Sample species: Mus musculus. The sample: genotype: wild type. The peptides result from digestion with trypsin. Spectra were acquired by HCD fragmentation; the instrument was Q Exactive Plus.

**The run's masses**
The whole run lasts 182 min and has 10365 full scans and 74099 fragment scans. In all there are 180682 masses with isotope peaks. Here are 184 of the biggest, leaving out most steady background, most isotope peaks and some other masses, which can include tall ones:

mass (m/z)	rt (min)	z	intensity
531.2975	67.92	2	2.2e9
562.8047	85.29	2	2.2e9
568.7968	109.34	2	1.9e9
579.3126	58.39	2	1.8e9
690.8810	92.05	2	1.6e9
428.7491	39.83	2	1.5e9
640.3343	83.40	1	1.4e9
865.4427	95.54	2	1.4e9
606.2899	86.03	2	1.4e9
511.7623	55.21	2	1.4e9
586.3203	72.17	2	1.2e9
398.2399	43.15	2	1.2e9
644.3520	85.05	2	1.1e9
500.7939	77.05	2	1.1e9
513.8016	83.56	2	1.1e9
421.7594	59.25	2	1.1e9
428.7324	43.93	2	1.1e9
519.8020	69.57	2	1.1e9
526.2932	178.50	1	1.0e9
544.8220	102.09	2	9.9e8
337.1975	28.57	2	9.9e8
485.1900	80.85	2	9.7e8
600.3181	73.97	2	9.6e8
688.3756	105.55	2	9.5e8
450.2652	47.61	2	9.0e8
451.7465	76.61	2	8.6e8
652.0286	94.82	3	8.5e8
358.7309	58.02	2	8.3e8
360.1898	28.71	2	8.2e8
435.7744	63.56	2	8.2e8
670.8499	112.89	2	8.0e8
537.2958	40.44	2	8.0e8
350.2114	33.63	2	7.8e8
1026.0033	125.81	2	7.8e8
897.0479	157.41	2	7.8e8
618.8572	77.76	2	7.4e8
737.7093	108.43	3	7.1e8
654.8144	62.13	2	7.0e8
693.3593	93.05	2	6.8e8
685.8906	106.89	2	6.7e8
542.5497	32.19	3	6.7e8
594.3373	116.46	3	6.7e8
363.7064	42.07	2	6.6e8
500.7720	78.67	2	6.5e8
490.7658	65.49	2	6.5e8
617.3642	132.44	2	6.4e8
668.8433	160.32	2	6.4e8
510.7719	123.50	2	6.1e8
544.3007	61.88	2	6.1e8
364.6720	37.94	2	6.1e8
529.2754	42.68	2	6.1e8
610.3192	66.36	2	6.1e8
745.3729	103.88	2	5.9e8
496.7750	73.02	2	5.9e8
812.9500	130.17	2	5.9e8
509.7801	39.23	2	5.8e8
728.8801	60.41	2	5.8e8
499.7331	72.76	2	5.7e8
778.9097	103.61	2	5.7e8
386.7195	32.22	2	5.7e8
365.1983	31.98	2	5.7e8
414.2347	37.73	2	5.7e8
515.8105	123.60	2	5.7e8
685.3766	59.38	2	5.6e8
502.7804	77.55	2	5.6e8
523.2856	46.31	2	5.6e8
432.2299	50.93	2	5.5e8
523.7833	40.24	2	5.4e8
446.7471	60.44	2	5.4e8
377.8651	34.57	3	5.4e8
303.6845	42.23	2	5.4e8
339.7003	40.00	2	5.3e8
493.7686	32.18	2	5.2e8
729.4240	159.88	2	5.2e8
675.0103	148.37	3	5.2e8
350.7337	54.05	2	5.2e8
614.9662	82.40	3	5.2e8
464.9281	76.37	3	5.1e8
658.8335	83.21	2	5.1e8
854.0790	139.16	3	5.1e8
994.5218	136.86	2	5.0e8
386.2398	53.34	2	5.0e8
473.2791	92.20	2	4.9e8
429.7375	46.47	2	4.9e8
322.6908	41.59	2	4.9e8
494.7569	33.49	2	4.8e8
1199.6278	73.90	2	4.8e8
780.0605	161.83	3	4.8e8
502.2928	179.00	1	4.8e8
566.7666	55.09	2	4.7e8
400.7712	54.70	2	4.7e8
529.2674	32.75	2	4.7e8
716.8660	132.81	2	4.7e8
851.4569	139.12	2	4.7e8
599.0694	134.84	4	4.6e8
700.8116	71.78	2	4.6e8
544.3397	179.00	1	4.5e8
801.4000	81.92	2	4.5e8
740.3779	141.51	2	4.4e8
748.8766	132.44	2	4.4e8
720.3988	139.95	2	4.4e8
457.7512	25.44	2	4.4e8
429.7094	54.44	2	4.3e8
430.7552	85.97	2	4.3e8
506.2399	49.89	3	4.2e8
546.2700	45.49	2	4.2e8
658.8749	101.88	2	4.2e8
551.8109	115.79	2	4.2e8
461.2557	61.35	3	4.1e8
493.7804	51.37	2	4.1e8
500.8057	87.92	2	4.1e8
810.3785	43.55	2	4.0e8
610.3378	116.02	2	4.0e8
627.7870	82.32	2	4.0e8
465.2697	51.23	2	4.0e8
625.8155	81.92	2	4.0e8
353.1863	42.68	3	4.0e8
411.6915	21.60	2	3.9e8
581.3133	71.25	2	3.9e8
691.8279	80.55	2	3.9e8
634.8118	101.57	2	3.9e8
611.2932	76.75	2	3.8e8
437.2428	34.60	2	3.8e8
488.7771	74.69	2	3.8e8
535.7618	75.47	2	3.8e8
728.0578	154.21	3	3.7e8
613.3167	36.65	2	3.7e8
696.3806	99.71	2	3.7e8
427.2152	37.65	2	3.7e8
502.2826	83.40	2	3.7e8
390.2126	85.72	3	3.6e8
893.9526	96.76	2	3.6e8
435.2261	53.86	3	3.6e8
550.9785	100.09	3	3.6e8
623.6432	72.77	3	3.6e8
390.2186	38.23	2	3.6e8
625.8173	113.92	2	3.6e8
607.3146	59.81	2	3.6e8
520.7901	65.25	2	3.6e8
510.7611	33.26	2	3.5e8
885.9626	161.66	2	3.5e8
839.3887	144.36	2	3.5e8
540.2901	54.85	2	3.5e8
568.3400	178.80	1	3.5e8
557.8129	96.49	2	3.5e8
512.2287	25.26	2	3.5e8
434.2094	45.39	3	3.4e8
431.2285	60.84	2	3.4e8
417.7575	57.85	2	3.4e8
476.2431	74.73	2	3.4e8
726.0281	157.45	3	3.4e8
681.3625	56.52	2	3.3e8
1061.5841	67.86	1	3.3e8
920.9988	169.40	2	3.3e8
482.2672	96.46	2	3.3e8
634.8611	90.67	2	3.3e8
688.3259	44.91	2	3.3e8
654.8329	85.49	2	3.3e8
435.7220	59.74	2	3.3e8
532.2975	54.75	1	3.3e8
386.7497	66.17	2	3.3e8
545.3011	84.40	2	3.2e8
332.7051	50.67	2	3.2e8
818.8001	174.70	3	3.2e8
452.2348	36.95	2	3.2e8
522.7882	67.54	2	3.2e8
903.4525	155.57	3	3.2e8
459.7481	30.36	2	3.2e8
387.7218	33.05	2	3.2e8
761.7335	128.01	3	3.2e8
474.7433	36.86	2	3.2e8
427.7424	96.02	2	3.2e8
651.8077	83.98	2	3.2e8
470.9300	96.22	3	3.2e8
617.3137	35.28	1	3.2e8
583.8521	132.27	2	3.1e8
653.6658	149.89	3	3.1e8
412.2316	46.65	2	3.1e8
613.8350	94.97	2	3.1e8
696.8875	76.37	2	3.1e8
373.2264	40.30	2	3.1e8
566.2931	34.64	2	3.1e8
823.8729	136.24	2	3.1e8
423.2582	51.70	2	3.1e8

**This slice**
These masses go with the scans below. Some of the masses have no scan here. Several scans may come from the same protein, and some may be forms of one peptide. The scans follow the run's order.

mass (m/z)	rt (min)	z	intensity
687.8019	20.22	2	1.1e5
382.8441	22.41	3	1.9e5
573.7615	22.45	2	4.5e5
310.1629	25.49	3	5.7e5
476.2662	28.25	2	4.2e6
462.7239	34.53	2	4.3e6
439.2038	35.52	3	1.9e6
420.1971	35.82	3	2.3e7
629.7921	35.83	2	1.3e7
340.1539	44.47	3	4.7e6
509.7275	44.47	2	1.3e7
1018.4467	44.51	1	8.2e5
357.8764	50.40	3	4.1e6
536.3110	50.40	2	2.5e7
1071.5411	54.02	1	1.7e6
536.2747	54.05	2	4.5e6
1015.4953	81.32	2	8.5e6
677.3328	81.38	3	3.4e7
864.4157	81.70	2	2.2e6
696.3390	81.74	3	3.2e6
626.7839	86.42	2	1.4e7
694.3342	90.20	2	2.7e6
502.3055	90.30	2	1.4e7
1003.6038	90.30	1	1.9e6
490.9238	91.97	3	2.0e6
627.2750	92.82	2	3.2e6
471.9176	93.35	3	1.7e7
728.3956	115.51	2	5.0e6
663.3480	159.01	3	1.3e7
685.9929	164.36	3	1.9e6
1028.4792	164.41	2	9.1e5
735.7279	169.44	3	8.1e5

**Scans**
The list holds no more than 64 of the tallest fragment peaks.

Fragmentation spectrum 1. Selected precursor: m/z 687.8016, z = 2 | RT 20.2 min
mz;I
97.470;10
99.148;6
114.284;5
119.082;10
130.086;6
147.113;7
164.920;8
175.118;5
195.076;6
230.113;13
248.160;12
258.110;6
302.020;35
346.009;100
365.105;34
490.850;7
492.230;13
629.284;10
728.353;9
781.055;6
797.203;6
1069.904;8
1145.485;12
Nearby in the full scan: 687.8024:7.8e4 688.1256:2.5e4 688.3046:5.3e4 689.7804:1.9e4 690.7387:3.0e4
Candidates:
- TQEQC[+57.0215]VHN[+0.9840]ETK (prob. 0.95)
Peak identities: b(2) (230.113), y(4) (492.230), y(9) (1145.485), y(2) (248.160), y(5) (629.284), y(6) (728.353), y(1) (147.113), y(1)-NH3 (130.086)

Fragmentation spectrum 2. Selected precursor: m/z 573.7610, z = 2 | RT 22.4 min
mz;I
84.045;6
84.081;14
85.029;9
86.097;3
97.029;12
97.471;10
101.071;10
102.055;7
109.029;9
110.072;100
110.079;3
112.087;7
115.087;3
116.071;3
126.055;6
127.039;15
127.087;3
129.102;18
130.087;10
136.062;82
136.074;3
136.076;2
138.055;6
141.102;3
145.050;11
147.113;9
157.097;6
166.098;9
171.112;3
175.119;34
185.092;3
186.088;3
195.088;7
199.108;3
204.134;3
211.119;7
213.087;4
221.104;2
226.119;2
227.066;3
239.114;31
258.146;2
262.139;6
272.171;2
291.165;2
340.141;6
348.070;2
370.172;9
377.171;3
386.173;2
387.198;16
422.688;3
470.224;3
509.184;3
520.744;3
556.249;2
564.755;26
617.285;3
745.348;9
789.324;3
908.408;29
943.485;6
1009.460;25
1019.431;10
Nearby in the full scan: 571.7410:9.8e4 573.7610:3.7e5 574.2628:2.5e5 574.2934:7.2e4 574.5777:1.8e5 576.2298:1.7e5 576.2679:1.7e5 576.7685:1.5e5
Candidates:
- HTYQTEPDR (prob. 0.99)
Peak identities: immonium H (110.072), y(1) (175.119), b(2) (239.114), y(7) (908.408), precursor-H2O++ (564.755), y(8) (1009.460), y(3) (387.198), immonium Q (101.071), y(6) (745.348), y(3)-NH3 (370.172), immonium R-NH3 (112.087), a(2) (211.119), immonium E (102.055), immonium E-H2O (84.045), int PD (213.087), y(5) (617.285), int PD-CO (185.092), immonium Y (136.076), b(2)-H2O (221.104)

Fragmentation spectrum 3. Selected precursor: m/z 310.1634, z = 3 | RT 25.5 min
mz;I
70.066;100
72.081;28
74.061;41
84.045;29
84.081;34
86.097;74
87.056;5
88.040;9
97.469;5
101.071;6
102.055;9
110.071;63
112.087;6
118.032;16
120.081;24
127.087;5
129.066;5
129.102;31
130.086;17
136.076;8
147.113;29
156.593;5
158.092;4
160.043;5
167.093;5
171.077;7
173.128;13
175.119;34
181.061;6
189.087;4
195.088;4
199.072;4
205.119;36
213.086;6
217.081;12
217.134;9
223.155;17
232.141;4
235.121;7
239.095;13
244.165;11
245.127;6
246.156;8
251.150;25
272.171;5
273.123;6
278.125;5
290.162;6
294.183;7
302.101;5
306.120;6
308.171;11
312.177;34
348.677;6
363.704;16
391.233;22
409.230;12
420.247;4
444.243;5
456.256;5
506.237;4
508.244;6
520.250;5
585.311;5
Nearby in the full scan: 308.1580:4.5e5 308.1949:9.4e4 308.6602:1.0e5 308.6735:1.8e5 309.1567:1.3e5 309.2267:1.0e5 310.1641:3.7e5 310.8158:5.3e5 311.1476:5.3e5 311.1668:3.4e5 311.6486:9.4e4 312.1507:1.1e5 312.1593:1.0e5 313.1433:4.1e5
Candidates:
- HLGPDPHR (prob. 0.90)
Peak identities: immonium P (70.066), immonium L/I (86.097), immonium H (110.071), y(3)++ (205.119), y(2) (312.177), y(1) (175.119), b(2) (251.150), a(2) (223.155), y(3) (409.230), b(3) (308.171), immonium D (88.040), int PH (235.121), immonium R-NH3 (112.087), int PD (213.086), b(3)-H2O (290.162), b(5) (520.250), y(2)++ (156.593), y(1)-NH3 (158.092)

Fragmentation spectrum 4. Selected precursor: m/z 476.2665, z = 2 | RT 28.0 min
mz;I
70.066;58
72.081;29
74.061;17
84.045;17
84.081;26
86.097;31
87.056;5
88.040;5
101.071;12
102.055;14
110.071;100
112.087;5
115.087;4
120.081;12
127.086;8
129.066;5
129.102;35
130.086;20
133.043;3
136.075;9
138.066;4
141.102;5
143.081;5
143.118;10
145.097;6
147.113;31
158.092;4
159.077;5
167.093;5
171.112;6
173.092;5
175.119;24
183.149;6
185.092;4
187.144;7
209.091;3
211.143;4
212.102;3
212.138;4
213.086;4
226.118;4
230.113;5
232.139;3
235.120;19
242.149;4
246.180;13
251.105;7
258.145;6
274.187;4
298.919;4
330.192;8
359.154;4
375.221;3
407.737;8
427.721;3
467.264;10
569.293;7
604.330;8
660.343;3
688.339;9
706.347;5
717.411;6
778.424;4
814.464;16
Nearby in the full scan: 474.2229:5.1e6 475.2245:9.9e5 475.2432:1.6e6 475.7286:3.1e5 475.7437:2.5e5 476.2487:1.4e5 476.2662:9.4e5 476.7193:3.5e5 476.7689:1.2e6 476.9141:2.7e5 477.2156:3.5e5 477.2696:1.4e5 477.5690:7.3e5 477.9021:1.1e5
Candidates:
- HPLTQEVK (prob. 0.99)
Peak identities: immonium H (110.071), immonium P (70.066), y(1)-H2O (129.102), immonium L/I (86.097), y(1) (147.113), immonium V (72.081), immonium K-NH3 (84.081), y(1)-NH3 (130.086), b(2) (235.120), immonium E-H2O (84.045), immonium T (74.061), y(7) (814.464), immonium E (102.055), y(2) (246.180), immonium Q (101.071), precursor-H2O++ (467.264), b(6)-H2O (688.339), y(5) (604.330), y(7)++ (407.737), b(3)-H2O (330.192), int PLTQE (569.293), int PL-CO (183.149), y(6) (717.411), int TQ (230.113), b(6) (706.347), int TQE (359.154), int PL (211.143), y(3) (375.221), int TQ-H2O (212.102)

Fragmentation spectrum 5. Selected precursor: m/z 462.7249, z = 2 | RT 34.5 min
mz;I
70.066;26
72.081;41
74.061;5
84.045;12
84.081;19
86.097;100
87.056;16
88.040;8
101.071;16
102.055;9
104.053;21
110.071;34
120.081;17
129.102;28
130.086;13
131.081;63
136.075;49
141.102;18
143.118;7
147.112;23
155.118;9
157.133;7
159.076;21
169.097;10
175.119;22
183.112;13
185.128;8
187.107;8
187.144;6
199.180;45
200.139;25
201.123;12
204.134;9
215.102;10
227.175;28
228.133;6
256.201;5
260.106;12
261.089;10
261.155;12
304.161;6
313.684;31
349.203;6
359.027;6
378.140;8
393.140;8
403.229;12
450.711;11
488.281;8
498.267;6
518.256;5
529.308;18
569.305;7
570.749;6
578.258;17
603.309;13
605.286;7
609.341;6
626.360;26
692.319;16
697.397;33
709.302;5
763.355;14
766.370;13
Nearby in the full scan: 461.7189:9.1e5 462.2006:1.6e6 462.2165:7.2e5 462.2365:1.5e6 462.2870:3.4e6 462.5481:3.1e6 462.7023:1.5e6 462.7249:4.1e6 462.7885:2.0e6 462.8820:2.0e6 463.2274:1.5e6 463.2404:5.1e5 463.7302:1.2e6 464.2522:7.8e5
Candidates:
- SAYDNLNK (prob. 0.80)
Peak identities: immonium L/I (86.097), a(2) (131.081), immonium Y (136.075), y(1)-H2O (129.102), y(1) (147.112), b(2) (159.076), immonium K-NH3 (84.081), immonium N (87.056), y(6) (766.370), y(5) (603.309), y(1)-NH3 (130.086), y(2) (261.155), y(4) (488.281), immonium D (88.040), int YDN (393.140)

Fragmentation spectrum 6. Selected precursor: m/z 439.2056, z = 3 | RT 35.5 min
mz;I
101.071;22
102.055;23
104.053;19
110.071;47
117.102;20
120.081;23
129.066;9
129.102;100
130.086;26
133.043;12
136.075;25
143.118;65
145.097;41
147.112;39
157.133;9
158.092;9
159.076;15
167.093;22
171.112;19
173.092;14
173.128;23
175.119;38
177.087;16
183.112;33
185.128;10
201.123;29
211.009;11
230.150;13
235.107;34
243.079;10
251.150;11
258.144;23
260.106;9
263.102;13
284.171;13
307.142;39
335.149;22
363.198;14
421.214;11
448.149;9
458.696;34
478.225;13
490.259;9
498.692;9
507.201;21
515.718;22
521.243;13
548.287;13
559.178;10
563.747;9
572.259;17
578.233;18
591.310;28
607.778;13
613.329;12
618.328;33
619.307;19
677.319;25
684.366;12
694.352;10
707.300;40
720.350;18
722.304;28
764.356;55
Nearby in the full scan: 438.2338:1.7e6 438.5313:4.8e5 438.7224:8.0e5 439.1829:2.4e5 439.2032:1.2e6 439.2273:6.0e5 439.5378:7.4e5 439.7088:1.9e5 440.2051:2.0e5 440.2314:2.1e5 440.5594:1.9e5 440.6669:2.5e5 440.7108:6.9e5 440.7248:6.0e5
Candidates:
- TALNH[+57.0215]C[+57.0215]NLC[+57.0215]R (prob. 0.75)
Peak identities: immonium H (110.071), a(2) (145.097), y(1) (175.119), y(6)++ (458.696), y(5) (722.304), y(2) (335.149), y(7)++ (515.718), y(7)-NH3++ (507.201), y(8)++ (572.259), b(2) (173.092), y(9)++ (607.778), immonium C(cam) (133.043), y(8)-NH3++ (563.747), y(1)-NH3 (158.092)

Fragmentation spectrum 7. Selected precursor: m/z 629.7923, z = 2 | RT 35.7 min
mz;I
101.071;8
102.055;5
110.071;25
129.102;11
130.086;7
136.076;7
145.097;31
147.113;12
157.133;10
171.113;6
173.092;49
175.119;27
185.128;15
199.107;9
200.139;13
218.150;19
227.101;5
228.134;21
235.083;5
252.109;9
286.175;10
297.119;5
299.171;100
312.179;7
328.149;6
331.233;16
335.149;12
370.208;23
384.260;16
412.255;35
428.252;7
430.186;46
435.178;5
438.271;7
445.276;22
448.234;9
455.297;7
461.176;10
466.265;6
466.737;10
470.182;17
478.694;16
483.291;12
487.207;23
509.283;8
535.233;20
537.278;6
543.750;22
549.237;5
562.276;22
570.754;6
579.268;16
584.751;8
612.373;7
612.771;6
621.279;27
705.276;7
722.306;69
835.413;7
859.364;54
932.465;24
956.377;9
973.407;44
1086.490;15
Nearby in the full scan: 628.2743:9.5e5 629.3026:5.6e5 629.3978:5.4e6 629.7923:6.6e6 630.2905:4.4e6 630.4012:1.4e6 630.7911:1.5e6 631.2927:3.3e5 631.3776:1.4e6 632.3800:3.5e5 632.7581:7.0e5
Candidates:
- TALNHC[+57.0215]NLC[+57.0215]R (prob. 0.99)
Peak identities: int ALN (299.171), y(5) (722.306), y(6) (859.364), b(2) (173.092), y(6)++ (430.186), y(7) (973.407), a(2) (145.097), precursor-NH3++ (621.279), y(1) (175.119), immonium H (110.071), y(7)++ (487.207), y(4) (562.276), y(8)++ (543.750), int LN (228.134), y(8)-NH3++ (535.233), y(7)-NH3++ (478.694), y(9)++ (579.268), int AL (185.128), y(8) (1086.490), int LN-CO (200.139), y(2) (335.149), b(3) (286.175), int AL-CO (157.133), int NH (252.109), y(7)-NH3 (956.377), y(3) (448.234), a(5) (509.283), y(5)-NH3 (705.276), y(9)-NH3++ (570.754), b(5) (537.278)

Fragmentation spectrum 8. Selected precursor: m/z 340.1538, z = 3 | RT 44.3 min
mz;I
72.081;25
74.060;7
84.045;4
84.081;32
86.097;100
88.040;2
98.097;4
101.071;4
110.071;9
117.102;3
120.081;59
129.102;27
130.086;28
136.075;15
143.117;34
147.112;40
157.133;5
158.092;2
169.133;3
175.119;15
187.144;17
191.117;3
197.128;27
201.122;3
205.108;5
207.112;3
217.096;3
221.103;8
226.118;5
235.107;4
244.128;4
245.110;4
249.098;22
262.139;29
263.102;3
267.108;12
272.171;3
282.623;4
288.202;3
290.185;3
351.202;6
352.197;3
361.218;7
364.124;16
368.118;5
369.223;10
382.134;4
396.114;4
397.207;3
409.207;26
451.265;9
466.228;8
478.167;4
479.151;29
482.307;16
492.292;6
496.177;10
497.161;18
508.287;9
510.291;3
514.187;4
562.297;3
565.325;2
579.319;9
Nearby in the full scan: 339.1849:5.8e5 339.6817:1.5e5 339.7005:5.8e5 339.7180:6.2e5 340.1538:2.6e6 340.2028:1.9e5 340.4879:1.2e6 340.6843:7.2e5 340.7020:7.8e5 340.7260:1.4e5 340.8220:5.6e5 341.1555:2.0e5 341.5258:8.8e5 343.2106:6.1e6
Candidates:
- EHDDIFDK (prob. 0.99)
Peak identities: immonium L/I (86.097), immonium F (120.081), y(1) (147.112), immonium K-NH3 (84.081), y(2) (262.139), b(4)-H2O (479.151), y(1)-NH3 (130.086), y(1)-H2O (129.102), y(3) (409.207), b(2)-H2O (249.098), b(4) (497.161), b(3)-H2O (364.124), b(2) (267.108), immonium H (110.071), y(1)++ (74.060), y(3)++ (205.108), int HDD (368.118), int FD-CO (235.107), b(3) (382.134), y(2)-H2O (244.128), immonium E-H2O (84.045), y(2)-NH3 (245.110), int FD (263.102), immonium D (88.040)

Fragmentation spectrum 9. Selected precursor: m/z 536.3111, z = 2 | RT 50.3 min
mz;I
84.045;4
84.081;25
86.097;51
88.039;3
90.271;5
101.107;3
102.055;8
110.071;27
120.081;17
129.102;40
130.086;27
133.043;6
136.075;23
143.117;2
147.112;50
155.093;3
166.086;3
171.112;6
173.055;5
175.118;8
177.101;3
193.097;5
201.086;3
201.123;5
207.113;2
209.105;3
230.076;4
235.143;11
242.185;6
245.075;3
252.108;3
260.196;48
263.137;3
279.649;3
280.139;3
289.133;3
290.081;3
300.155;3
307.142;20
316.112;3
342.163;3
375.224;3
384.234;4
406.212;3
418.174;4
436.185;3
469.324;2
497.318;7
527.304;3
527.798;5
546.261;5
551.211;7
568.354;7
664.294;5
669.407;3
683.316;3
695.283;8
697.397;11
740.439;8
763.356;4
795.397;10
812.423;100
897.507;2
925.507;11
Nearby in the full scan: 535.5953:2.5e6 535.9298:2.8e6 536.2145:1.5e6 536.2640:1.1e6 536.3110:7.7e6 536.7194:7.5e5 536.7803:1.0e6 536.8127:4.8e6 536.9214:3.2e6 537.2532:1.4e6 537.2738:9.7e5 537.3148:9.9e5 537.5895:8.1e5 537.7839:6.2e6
Candidates:
- RVQLAEDLK (prob. 0.99)
Peak identities: b(7) (812.423), immonium L/I (86.097), y(1) (147.112), y(2) (260.196), y(1)-H2O (129.102), y(1)-NH3 (130.086), immonium K-NH3 (84.081), b(8) (925.507), b(6) (697.397), b(7)-NH3 (795.397), immonium E (102.055), b(4) (497.318), b(5) (568.354), y(2)-H2O (242.185), precursor-NH3++ (527.798), immonium E-H2O (84.045), b(3) (384.234), precursor-H2O++ (527.304), int AE (201.086), a(6) (669.407), immonium D (88.039), int ED (245.075), immonium K (101.107), y(3) (375.224), int AED (316.112), a(4) (469.324), y(8)-H2O (897.507)

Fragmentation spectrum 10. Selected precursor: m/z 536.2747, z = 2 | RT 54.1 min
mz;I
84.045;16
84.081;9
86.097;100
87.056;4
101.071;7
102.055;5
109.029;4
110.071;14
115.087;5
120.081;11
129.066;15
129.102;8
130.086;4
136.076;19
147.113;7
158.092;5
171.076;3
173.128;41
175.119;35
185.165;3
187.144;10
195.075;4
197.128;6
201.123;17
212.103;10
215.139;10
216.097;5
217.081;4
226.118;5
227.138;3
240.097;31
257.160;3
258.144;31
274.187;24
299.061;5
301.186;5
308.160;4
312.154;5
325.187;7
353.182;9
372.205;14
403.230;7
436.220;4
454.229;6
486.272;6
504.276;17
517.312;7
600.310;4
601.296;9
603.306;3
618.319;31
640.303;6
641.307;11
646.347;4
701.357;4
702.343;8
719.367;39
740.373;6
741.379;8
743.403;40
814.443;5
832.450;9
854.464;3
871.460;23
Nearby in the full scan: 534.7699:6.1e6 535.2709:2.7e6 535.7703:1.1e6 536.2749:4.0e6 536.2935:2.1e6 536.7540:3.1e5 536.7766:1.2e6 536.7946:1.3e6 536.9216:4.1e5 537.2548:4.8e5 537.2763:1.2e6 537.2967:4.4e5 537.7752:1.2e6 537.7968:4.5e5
Candidates:
- [-17.0265]-QQLTNTEVR (prob. 0.99)
Peak identities: immonium L/I (86.097), y(6) (719.367), y(1) (175.119), b(2) (240.097), y(5) (618.319), y(2) (274.187), y(4) (504.276), a(1) (84.045), a(2) (212.103), int LT-CO (187.144), int LT (215.139), y(5)-NH3 (601.296), y(7) (832.450), b(3) (353.182), y(6)-NH3 (702.343), immonium Q (101.071), a(3) (325.187), y(3) (403.230), int LT-H2O (197.128), b(4) (454.229), immonium E (102.055), int TN (216.097), y(1)-NH3 (158.092), y(7)-H2O (814.443), y(6)-H2O (701.357), y(5)-H2O (600.310), immonium N (87.056), b(4)-H2O (436.220), y(2)-NH3 (257.160)

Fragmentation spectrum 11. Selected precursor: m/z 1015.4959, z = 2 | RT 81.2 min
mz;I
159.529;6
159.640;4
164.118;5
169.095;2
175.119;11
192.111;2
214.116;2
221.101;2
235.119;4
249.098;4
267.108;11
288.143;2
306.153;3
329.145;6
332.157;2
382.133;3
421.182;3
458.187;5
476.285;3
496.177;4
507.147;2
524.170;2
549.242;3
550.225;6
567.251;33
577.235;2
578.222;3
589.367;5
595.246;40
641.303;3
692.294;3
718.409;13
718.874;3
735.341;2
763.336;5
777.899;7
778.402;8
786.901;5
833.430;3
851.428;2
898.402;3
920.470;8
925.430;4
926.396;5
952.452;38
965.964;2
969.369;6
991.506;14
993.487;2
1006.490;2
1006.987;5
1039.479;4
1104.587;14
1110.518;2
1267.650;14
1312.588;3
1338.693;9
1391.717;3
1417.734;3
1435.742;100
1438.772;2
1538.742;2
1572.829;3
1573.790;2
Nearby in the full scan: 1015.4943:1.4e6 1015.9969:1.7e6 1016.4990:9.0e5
Candidates:
- VNDEHPAYLASDEITTVR (prob. 0.99)
Peak identities: y(13) (1435.742), b(5) (595.246), a(5) (567.251), y(9) (991.506), y(10) (1104.587), y(11) (1267.650), y(6) (718.409), int EH (267.108), y(1) (175.119), y(12) (1338.693), y(14)-NH3++ (778.402), y(8) (920.470), y(14)-H2O++ (777.899), b(3) (329.145), b(7) (763.336), b(8) (926.396), y(14)++ (786.901), b(4) (458.187), precursor-NH3++ (1006.987), y(5) (589.367), int NDEH (496.177), int EH-H2O (249.098), b(9) (1039.479), int HP (235.119), a(8) (898.402), int DEH (382.133), y(13)-H2O (1417.734), b(6) (692.294), y(4) (476.285), y(7) (833.430), b(12) (1312.588), b(5)-NH3 (578.222), precursor-H2O++ (1006.490), int PAY (332.157), y(15)++ (851.428), b(2) (214.116), b(5)-H2O (577.235), b(10) (1110.518), int PA (169.095), a(7) (735.341), y(17)++ (965.964)

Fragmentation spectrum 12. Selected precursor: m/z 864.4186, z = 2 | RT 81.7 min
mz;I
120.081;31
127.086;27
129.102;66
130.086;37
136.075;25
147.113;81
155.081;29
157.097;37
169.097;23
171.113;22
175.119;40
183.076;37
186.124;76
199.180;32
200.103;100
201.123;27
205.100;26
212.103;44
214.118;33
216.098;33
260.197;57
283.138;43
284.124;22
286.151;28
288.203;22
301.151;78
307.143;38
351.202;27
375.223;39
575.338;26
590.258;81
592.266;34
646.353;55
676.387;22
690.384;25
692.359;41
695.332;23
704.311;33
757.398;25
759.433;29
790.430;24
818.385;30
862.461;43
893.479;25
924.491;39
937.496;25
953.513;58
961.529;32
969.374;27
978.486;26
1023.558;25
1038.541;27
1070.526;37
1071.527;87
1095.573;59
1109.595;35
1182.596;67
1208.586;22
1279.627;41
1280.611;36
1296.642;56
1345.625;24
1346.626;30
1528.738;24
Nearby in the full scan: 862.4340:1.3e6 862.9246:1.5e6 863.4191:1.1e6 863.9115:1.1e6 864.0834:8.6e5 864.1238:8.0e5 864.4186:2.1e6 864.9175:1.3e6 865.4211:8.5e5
Candidates:
- AQTMNSGTFNTTVDIK (prob. 0.99)
Peak identities: b(2) (200.103), y(1) (147.113), b(3) (301.151), y(11) (1182.596), y(1)-H2O (129.102), y(10) (1095.573), y(2) (260.197), y(12) (1296.642), b(3)-H2O (283.138), y(12)-NH3 (1279.627), y(3) (375.223), y(1)-NH3 (130.086), b(2)-NH3 (183.076), immonium F (120.081), y(9) (1038.541), y(5) (575.338), y(8) (937.496), y(7) (790.430), y(14) (1528.738), b(3)-NH3 (284.124), y(6) (676.387)

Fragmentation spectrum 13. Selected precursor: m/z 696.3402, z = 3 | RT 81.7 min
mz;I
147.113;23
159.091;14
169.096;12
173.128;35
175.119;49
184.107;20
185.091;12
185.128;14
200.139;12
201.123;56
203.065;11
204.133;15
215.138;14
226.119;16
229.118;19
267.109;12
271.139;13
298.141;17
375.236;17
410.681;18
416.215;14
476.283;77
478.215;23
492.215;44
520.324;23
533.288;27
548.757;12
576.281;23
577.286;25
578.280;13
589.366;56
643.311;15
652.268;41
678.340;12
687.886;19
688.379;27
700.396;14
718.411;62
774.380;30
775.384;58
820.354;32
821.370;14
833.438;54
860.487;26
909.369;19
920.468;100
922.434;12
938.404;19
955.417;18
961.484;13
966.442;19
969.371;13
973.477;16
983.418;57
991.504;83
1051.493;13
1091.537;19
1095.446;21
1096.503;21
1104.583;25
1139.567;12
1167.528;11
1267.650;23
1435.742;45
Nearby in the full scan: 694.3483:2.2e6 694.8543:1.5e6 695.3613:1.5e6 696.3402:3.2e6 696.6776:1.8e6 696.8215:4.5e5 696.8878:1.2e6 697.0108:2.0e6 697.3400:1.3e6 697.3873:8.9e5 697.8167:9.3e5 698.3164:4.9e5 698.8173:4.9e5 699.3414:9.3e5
Relative to scan 11, the neutral mass is about 57.02 Da heavier. Shared peaks include that scan's y(5), y(6), y(7), y(8), y(9), y(10), y(11) and y(13). Moved by the same mass: scan 11's b(2) to 271.139, b(5) to 652.268, b(7) to 820.354, b(8) to 983.418, b(9) to 1096.503.
Candidates:
- [+57.0215]-VNDEHPAYLASDEITTVR (prob. 0.70)
Peak identities: y(8) (920.468), y(9) (991.504), y(4) (476.283), y(6) (718.411), b(8) (983.418), int TV (201.123), y(5) (589.366), y(7) (833.438), y(1) (175.119), y(13) (1435.742), b(8)++ (492.215), b(5) (652.268), int TV-CO (173.128), b(7) (820.354), y(10) (1104.583), y(11) (1267.650), b(9) (1096.503), b(7)++ (410.681), y(3) (375.236), y(6)-H2O (700.396), int IT (215.138), int LA (185.128), b(2) (271.139), int EH (267.109), int PA (169.096), b(9)++ (548.757), int SD (203.065), b(10) (1167.528)

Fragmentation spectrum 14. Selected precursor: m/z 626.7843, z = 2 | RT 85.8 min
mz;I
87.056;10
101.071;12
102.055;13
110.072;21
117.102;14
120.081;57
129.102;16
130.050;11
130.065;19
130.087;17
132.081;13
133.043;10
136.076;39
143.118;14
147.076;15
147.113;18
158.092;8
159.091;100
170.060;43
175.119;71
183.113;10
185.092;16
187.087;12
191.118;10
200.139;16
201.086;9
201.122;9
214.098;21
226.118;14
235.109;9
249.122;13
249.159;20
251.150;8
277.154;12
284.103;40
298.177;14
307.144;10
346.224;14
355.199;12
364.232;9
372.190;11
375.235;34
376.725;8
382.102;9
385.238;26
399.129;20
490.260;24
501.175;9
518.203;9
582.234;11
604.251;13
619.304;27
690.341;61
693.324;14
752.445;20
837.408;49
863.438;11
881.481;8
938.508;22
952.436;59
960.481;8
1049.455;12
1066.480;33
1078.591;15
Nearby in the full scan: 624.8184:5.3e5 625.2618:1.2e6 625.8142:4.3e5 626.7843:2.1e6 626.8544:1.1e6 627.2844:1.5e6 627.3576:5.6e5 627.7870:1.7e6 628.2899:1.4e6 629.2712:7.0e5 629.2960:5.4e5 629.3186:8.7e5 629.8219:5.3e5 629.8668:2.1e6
Candidates:
- WNDFAEDSLR (prob. 0.99)
Peak identities: immonium W (159.091), y(1) (175.119), y(6) (690.341), y(8) (952.436), immonium F (120.081), y(7) (837.408), b(2)-NH3 (284.103), y(3) (375.235), y(9) (1066.480), y(5) (619.304), y(4) (490.260), b(3)-NH3 (399.129), immonium E (102.055), y(9)-NH3 (1049.455), int SL-H2O (183.113), immonium N (87.056), int SL (201.122), int AE (201.086), y(1)-NH3 (158.092)

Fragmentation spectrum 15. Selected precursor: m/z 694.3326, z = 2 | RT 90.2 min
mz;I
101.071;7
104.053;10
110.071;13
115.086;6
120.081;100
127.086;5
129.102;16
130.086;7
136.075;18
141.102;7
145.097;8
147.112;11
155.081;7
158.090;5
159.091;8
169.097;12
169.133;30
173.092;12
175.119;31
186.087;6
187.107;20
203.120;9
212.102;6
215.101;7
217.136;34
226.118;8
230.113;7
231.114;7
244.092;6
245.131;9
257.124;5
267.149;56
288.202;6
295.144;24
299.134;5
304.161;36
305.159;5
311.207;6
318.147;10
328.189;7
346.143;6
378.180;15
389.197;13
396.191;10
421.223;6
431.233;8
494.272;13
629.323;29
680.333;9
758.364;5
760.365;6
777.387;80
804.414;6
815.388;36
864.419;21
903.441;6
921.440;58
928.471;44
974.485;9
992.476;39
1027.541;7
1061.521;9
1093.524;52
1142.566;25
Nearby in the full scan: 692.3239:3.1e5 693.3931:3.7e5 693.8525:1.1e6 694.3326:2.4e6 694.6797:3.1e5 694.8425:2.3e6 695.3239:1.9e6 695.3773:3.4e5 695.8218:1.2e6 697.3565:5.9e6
Candidates:
- FFTAGSPGETAFR (prob. 0.99)
Peak identities: immonium F (120.081), y(7) (777.387), y(9) (921.440), a(2) (267.149), y(11) (1093.524), y(10) (992.476), y(1) (175.119), b(2) (295.144), y(8) (864.419), b(3)-H2O (378.180), y(4) (494.272), y(7)++ (389.197), int TA (173.092), b(3) (396.191), y(6) (680.333), int TA-CO (145.097), int TAG (230.113), int PG (155.081), int TAG-H2O (212.102), y(7)-NH3 (760.365), int GSPG (299.134), y(1)-NH3 (158.090), int PG-CO (127.086), y(2)-NH3 (305.159)

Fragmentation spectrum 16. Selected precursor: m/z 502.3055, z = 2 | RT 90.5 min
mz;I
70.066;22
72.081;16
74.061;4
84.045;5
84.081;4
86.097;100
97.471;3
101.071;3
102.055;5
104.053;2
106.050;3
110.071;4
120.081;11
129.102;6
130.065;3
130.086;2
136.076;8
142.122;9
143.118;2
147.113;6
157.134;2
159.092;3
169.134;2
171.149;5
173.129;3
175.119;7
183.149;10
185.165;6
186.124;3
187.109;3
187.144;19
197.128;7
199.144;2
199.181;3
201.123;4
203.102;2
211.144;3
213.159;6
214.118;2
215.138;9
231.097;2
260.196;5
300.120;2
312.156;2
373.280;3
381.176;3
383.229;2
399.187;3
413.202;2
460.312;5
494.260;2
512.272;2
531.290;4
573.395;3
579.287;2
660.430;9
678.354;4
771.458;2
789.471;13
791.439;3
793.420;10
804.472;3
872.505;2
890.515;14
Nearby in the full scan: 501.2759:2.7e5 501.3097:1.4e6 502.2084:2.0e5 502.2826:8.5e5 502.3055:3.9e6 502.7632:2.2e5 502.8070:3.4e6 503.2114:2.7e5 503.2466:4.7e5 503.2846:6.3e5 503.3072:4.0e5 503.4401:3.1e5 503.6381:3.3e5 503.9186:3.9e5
Candidates:
- ITESLSLLK (prob. 0.98)
Peak identities: immonium L/I (86.097), a(2) (187.144), y(8) (890.515), y(7) (789.471), b(2) (215.138), y(6) (660.430), b(2)-H2O (197.128), y(1)-H2O (129.102), y(1) (147.113), y(4) (460.312), y(2) (260.196), immonium E-H2O (84.045), immonium E (102.055), immonium K-NH3 (84.081), immonium T (74.061), int SL (201.123), y(3) (373.280), int SL-CO (173.129), y(5) (573.395), y(1)-NH3 (130.086), y(7)-H2O (771.458), int TE-CO (203.102), int TE (231.097), y(8)-H2O (872.505), b(4)-H2O (413.202)

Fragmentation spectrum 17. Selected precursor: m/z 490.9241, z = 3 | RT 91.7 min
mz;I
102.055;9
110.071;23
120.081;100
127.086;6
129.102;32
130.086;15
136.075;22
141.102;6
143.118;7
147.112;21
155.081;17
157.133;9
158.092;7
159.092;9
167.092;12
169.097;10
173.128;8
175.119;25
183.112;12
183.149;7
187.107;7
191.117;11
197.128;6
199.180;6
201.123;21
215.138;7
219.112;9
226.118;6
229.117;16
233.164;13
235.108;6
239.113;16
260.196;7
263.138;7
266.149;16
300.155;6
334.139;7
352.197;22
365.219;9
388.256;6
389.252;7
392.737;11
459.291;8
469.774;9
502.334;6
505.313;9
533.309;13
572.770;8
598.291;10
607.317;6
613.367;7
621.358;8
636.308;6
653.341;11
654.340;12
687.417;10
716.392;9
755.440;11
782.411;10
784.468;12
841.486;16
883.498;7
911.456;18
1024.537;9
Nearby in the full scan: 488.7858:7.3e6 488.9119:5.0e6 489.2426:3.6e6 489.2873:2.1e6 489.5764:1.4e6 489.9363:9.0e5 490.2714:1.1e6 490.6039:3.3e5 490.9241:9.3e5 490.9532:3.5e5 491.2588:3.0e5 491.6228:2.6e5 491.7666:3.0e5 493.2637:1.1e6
Candidates:
- LDAFIEALH[+57.0215]QEK (prob. 0.65)
- LDAFIEALHQE[+57.0215]K (prob. 0.10)
Too few site-determining ions to place the modification firmly.
Peak identities (top candidate): immonium F (120.081), y(1)-H2O (129.102), immonium H (110.071), y(1) (147.112), a(2) (201.123), y(7) (911.456), b(2) (229.117), y(1)-NH3 (130.086), y(4) (598.291), y(6) (782.411), immonium E (102.055), y(8) (1024.537), int DAF (334.139), b(3) (300.155)

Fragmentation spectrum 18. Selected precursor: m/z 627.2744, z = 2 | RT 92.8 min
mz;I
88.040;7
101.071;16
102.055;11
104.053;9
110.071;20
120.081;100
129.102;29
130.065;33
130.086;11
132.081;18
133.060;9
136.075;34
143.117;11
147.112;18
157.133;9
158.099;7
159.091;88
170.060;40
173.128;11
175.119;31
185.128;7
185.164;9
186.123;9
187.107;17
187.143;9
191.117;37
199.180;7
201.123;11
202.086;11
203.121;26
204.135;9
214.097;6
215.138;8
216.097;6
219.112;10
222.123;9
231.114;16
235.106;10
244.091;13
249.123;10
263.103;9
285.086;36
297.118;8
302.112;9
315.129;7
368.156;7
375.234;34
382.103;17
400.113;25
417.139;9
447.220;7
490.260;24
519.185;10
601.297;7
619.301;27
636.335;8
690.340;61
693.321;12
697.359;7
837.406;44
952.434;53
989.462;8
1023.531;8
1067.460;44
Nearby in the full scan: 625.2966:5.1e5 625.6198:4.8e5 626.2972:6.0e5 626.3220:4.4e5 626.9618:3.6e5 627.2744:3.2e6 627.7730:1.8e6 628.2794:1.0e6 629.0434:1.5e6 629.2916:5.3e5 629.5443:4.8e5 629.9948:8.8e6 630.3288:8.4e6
Compared with scan 14, this peptide measures about 0.98 Da heavier. Shared peaks include that scan's y(1), y(3), y(4), y(5), y(6), y(7) and y(8). Shifted by that mass: scan 14's y(9) to 1067.460.
Candidates:
- WN[+0.9840]DFAEDSLR (prob. 0.99)
Peak identities: immonium F (120.081), immonium W (159.091), y(6) (690.340), y(8) (952.434), y(9) (1067.460), y(7) (837.406), int FA-CO (191.117), b(2)-NH3 (285.086), y(3) (375.234), y(1) (175.119), y(5) (619.301), b(3)-NH3 (400.113), y(4) (490.260), immonium E (102.055), int SL-CO (173.128), int SL (201.123), int FA (219.112), int DF-CO (235.106), b(3) (417.139), b(2) (302.112), int DF (263.103), y(5)-H2O (601.297), immonium D (88.040)

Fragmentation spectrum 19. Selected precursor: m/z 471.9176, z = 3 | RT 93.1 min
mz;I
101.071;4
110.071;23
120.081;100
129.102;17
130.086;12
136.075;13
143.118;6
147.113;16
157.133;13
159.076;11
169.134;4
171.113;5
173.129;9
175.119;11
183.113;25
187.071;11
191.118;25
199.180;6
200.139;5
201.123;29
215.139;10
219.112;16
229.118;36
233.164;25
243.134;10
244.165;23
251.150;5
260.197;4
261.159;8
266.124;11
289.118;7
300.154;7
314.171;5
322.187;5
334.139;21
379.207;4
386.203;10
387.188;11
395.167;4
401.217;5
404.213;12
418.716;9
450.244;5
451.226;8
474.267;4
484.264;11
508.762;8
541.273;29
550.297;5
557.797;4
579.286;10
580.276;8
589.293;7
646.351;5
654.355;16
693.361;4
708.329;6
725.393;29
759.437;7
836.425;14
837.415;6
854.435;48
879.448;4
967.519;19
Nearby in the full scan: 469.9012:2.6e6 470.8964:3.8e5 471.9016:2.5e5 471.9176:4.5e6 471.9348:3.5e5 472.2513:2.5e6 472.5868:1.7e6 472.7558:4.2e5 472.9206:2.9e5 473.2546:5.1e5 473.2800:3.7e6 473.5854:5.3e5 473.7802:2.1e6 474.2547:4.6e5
Candidates:
- LDAFIEALHQEK (prob. 0.99)
Peak identities: immonium F (120.081), y(7) (854.435), b(2) (229.118), a(2) (201.123), y(4) (541.273), y(6) (725.393), int FI-CO (233.164), int AF-CO (191.118), immonium H (110.071), int DAF (334.139), y(8) (967.519), y(1)-H2O (129.102), int AF (219.112), y(5) (654.355), y(1) (147.113), y(7)-H2O (836.425), y(1)-NH3 (130.086), y(3) (404.213), y(8)++ (484.264), y(3)-NH3 (387.188), int HQ (266.124), int DA-CO (159.076), int DA (187.071), int IE (243.134), int IE-CO (215.139), y(3)-H2O (386.203), y(7)-H2O++ (418.716), int FI (261.159), int EALH (451.226), b(3) (300.154), y(7)-NH3 (837.415), int ALH (322.187), int LH (251.150), int IEA (314.171), int ALHQ (450.244), y(9)++ (557.797), int HQE (395.167), int LHQ (379.207), immonium Q (101.071)

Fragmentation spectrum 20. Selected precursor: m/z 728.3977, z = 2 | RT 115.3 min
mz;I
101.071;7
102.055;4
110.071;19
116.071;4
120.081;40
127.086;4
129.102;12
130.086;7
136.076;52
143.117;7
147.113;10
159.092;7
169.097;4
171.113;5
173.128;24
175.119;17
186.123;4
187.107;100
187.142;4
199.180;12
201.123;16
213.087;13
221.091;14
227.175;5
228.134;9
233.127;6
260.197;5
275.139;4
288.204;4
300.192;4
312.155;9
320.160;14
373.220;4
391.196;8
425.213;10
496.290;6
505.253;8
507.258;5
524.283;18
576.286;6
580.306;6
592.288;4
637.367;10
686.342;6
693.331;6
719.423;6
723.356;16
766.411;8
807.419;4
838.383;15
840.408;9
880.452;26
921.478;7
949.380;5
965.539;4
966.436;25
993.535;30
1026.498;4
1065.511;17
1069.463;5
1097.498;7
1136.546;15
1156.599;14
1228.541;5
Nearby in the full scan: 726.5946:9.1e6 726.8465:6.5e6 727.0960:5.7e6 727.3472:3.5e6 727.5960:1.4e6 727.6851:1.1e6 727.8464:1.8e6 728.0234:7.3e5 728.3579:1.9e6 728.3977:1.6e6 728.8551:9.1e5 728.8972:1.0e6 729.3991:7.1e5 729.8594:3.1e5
Candidates:
- VSTHVIENIYLPA (prob. 0.99)
Peak identities: b(2) (187.107), immonium Y (136.076), b(9) (993.535), b(8) (880.452), immonium H (110.071), b(5) (524.283), b(10) (1156.599), b(6) (637.367), b(4) (425.213), int NIY (391.196), b(7) (766.411), a(5) (496.290), b(2)-H2O (169.097), a(9) (965.539), immonium E (102.055), y(3) (300.192)

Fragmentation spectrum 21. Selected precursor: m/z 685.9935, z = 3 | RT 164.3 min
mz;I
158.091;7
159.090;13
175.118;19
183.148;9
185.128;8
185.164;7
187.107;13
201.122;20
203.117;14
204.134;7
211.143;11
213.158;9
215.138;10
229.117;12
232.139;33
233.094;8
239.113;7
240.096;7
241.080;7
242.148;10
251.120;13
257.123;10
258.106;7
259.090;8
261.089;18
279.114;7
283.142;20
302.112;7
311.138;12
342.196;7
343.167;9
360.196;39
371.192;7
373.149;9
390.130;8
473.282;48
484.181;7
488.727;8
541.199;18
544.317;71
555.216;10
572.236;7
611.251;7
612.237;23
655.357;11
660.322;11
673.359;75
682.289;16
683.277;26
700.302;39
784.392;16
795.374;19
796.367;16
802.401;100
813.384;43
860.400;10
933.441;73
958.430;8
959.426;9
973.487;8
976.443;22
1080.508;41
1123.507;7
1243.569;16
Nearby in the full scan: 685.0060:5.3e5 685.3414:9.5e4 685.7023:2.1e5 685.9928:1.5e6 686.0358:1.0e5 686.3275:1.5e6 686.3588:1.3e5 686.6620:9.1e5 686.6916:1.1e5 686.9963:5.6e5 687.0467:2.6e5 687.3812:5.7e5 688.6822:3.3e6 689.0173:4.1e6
Candidates:
- QQWDAAIYFMEEALQGR (prob. 0.99)
Peak identities: y(7) (802.401), y(6) (673.359), y(8) (933.441), y(5) (544.317), y(4) (473.282), b(7) (813.384), y(9) (1080.508), y(3) (360.196), b(6) (700.302), y(2) (232.139), b(6)-NH3 (683.277), b(5)-NH3 (612.237), b(8) (976.443), int YF-CO (283.142), y(1) (175.118), b(7)-H2O (795.374), int ME (261.089), b(4)-NH3 (541.199), y(10) (1243.569), y(7)-H2O (784.392), b(6)-H2O (682.289), int FM-CO (251.120), immonium W (159.090), int YF (311.138), b(2) (257.123), int LQ (242.148), b(8)-NH3 (959.426), y(3)-NH3 (343.167), int WDA (373.149), int AI (185.128), int EE (259.090), int ME-CO (233.094), b(8)-H2O (958.430), int MEE (390.130), y(1)-NH3 (158.091), b(9) (1123.507), int WD (302.112), int FM (279.114), b(2)-H2O (239.113), int DAA (258.106), b(5)-H2O (611.251), b(2)-NH3 (240.096), int DAAI (371.192), int EE-H2O (241.080)

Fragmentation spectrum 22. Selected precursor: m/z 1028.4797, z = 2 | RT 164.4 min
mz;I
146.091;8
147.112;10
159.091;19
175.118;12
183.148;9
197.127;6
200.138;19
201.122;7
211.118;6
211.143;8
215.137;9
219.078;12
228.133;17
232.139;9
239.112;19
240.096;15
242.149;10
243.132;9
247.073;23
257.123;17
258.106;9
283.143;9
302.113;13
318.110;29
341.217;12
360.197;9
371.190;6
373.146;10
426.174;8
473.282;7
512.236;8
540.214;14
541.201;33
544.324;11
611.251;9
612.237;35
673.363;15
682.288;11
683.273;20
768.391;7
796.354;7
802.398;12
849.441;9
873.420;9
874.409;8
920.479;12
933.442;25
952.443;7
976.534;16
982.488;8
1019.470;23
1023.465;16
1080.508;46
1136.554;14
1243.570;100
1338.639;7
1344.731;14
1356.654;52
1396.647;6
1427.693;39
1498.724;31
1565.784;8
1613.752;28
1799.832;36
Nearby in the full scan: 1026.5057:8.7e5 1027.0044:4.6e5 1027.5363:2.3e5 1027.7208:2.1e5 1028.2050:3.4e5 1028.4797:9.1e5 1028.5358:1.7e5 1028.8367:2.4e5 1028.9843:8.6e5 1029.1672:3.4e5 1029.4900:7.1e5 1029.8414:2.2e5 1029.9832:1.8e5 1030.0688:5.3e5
Same neutral mass as scan 21, in a different charge state and at about the same time. Recurring here: scan 21's y(2), y(3), y(4), y(6), y(7), y(8), y(9) and y(10).
Candidates:
- QQWDAAIYFMEEALQGR (prob. 0.99)
Peak identities: y(10) (1243.570), y(11) (1356.654), y(9) (1080.508), y(12) (1427.693), y(15) (1799.832), b(5)-NH3 (612.237), b(4)-NH3 (541.201), y(13) (1498.724), y(14) (1613.752), y(8) (933.442), precursor-H2O++ (1019.470), b(6)-NH3 (683.273), immonium W (159.091), b(2)-H2O (239.112), b(2) (257.123), b(2)-NH3 (240.096), y(6) (673.363), b(4)-H2O (540.214), int WD (302.113), y(1) (175.118), y(7) (802.398), b(6)-H2O (682.288), int LQ (242.149), int WDA (373.146), y(2) (232.139), b(5)-H2O (611.251), y(3) (360.197), int DAA (258.106), b(3)-NH3 (426.174), y(11)-H2O (1338.639), b(7)-NH3 (796.354), y(4) (473.282), int DAAI (371.190)

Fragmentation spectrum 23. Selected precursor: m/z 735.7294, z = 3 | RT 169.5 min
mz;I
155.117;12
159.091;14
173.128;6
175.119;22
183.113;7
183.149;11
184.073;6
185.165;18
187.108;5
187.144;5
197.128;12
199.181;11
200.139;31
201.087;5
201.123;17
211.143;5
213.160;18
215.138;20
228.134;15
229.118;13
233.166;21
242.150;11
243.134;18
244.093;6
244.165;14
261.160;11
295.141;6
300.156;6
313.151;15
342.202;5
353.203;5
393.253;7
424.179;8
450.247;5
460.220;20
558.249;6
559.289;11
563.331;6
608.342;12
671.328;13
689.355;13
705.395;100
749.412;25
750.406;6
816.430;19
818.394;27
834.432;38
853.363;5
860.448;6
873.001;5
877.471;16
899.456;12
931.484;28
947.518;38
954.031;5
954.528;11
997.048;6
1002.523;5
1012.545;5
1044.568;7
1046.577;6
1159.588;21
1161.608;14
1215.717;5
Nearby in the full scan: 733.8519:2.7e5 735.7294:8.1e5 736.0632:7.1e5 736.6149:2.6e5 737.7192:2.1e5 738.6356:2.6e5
Candidates:
- FLGELEEILDVIEPSQFVK (prob. 0.99)
Peak identities: y(6) (705.395), y(8) (947.518), y(7) (834.432), b(8) (931.484), b(7) (818.394), a(2) (233.166), b(10) (1159.588), int EL-CO (215.138), int PSQF (460.220), y(7)-H2O (816.430), int VI (213.160), int EL (243.134), int VI-CO (185.165), int LD-CO (201.123), int PSQ (313.151), y(10) (1161.608), int LD (229.118), b(6) (689.355), b(6)-H2O (671.328), y(3)++ (197.128), y(5) (608.342), int PSQFV (559.289), b(2) (261.160), y(3) (393.253), b(9) (1044.568), int LGE (300.156), int PSQ-H2O (295.141), y(13)-NH3++ (750.406), y(9) (1046.577), y(6)++ (353.203), int ILD (342.202)

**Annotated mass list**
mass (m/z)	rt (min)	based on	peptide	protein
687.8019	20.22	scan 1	TQEQC[+57.0215]VHN[+0.9840]ETK	Opa1
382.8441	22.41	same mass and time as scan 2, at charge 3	HTYQTEPDR	Ampd3
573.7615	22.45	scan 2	HTYQTEPDR	Ampd3
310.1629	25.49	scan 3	HLGPDPHR	Dpysl2
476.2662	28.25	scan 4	HPLTQEVK	Mrps6
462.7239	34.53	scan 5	SAYDNLNK (uncertain)	Mapk1, if the peptide is right
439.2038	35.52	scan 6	TALNH[+57.0215]C[+57.0215]NLC[+57.0215]R (uncertain)	Opa1, if the peptide is right
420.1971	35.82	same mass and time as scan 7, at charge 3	TALNHC[+57.0215]NLC[+57.0215]R	Opa1
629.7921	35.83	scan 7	TALNHC[+57.0215]NLC[+57.0215]R	Opa1
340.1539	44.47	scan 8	EHDDIFDK	Opa1
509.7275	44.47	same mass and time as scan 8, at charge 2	EHDDIFDK	Opa1
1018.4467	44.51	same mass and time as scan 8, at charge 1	EHDDIFDK	Opa1
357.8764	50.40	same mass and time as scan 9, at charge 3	RVQLAEDLK	Opa1
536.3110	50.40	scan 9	RVQLAEDLK	Opa1
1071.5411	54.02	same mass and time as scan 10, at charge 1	[-17.0265]-QQLTNTEVR	Opa1
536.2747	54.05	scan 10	[-17.0265]-QQLTNTEVR	Opa1
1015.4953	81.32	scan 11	VNDEHPAYLASDEITTVR	Opa1
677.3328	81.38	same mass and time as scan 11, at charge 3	VNDEHPAYLASDEITTVR	Opa1
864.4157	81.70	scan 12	AQTMNSGTFNTTVDIK	Opa1
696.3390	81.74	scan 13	[+57.0215]-VNDEHPAYLASDEITTVR (uncertain)	Opa1, if the peptide is right
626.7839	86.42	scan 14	WNDFAEDSLR	Opa1
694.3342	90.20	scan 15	FFTAGSPGETAFR	Opa1
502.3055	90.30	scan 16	ITESLSLLK	Opa1 (or a close relative)
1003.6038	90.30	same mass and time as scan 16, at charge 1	ITESLSLLK	Opa1 (or a close relative)
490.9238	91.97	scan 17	LDAFIEALH[+57.0215]QEK (uncertain)	Opa1, if the peptide is right
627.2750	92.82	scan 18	WN[+0.9840]DFAEDSLR	Opa1
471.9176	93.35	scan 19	LDAFIEALHQEK	Opa1
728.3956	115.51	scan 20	VSTHVIENIYLPA	Opa1
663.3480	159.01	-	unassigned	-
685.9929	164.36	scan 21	QQWDAAIYFMEEALQGR	Opa1
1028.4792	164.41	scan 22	QQWDAAIYFMEEALQGR	Opa1
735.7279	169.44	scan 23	FLGELEEILDVIEPSQFVK	Ppp2r5e

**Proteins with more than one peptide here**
- Scans 1, 7, 8, 9, 10, 11, 12, 14, 15, 16, 18, 19, 20, 21 and 22: 13 peptides of Dynamin-like GTPase OPA1, mitochondrial (Opa1, P58281). These scans cover residues 172-180, 182-194, 628-656, 692-699, 714-723, 739-755, 782-792, 801-818, 848-857, 896-904, 932-940 and 949-960 of its 960 residues. 1 of the peptides could also come from a close relative. Scans 6, 13 and 17 may belong here too.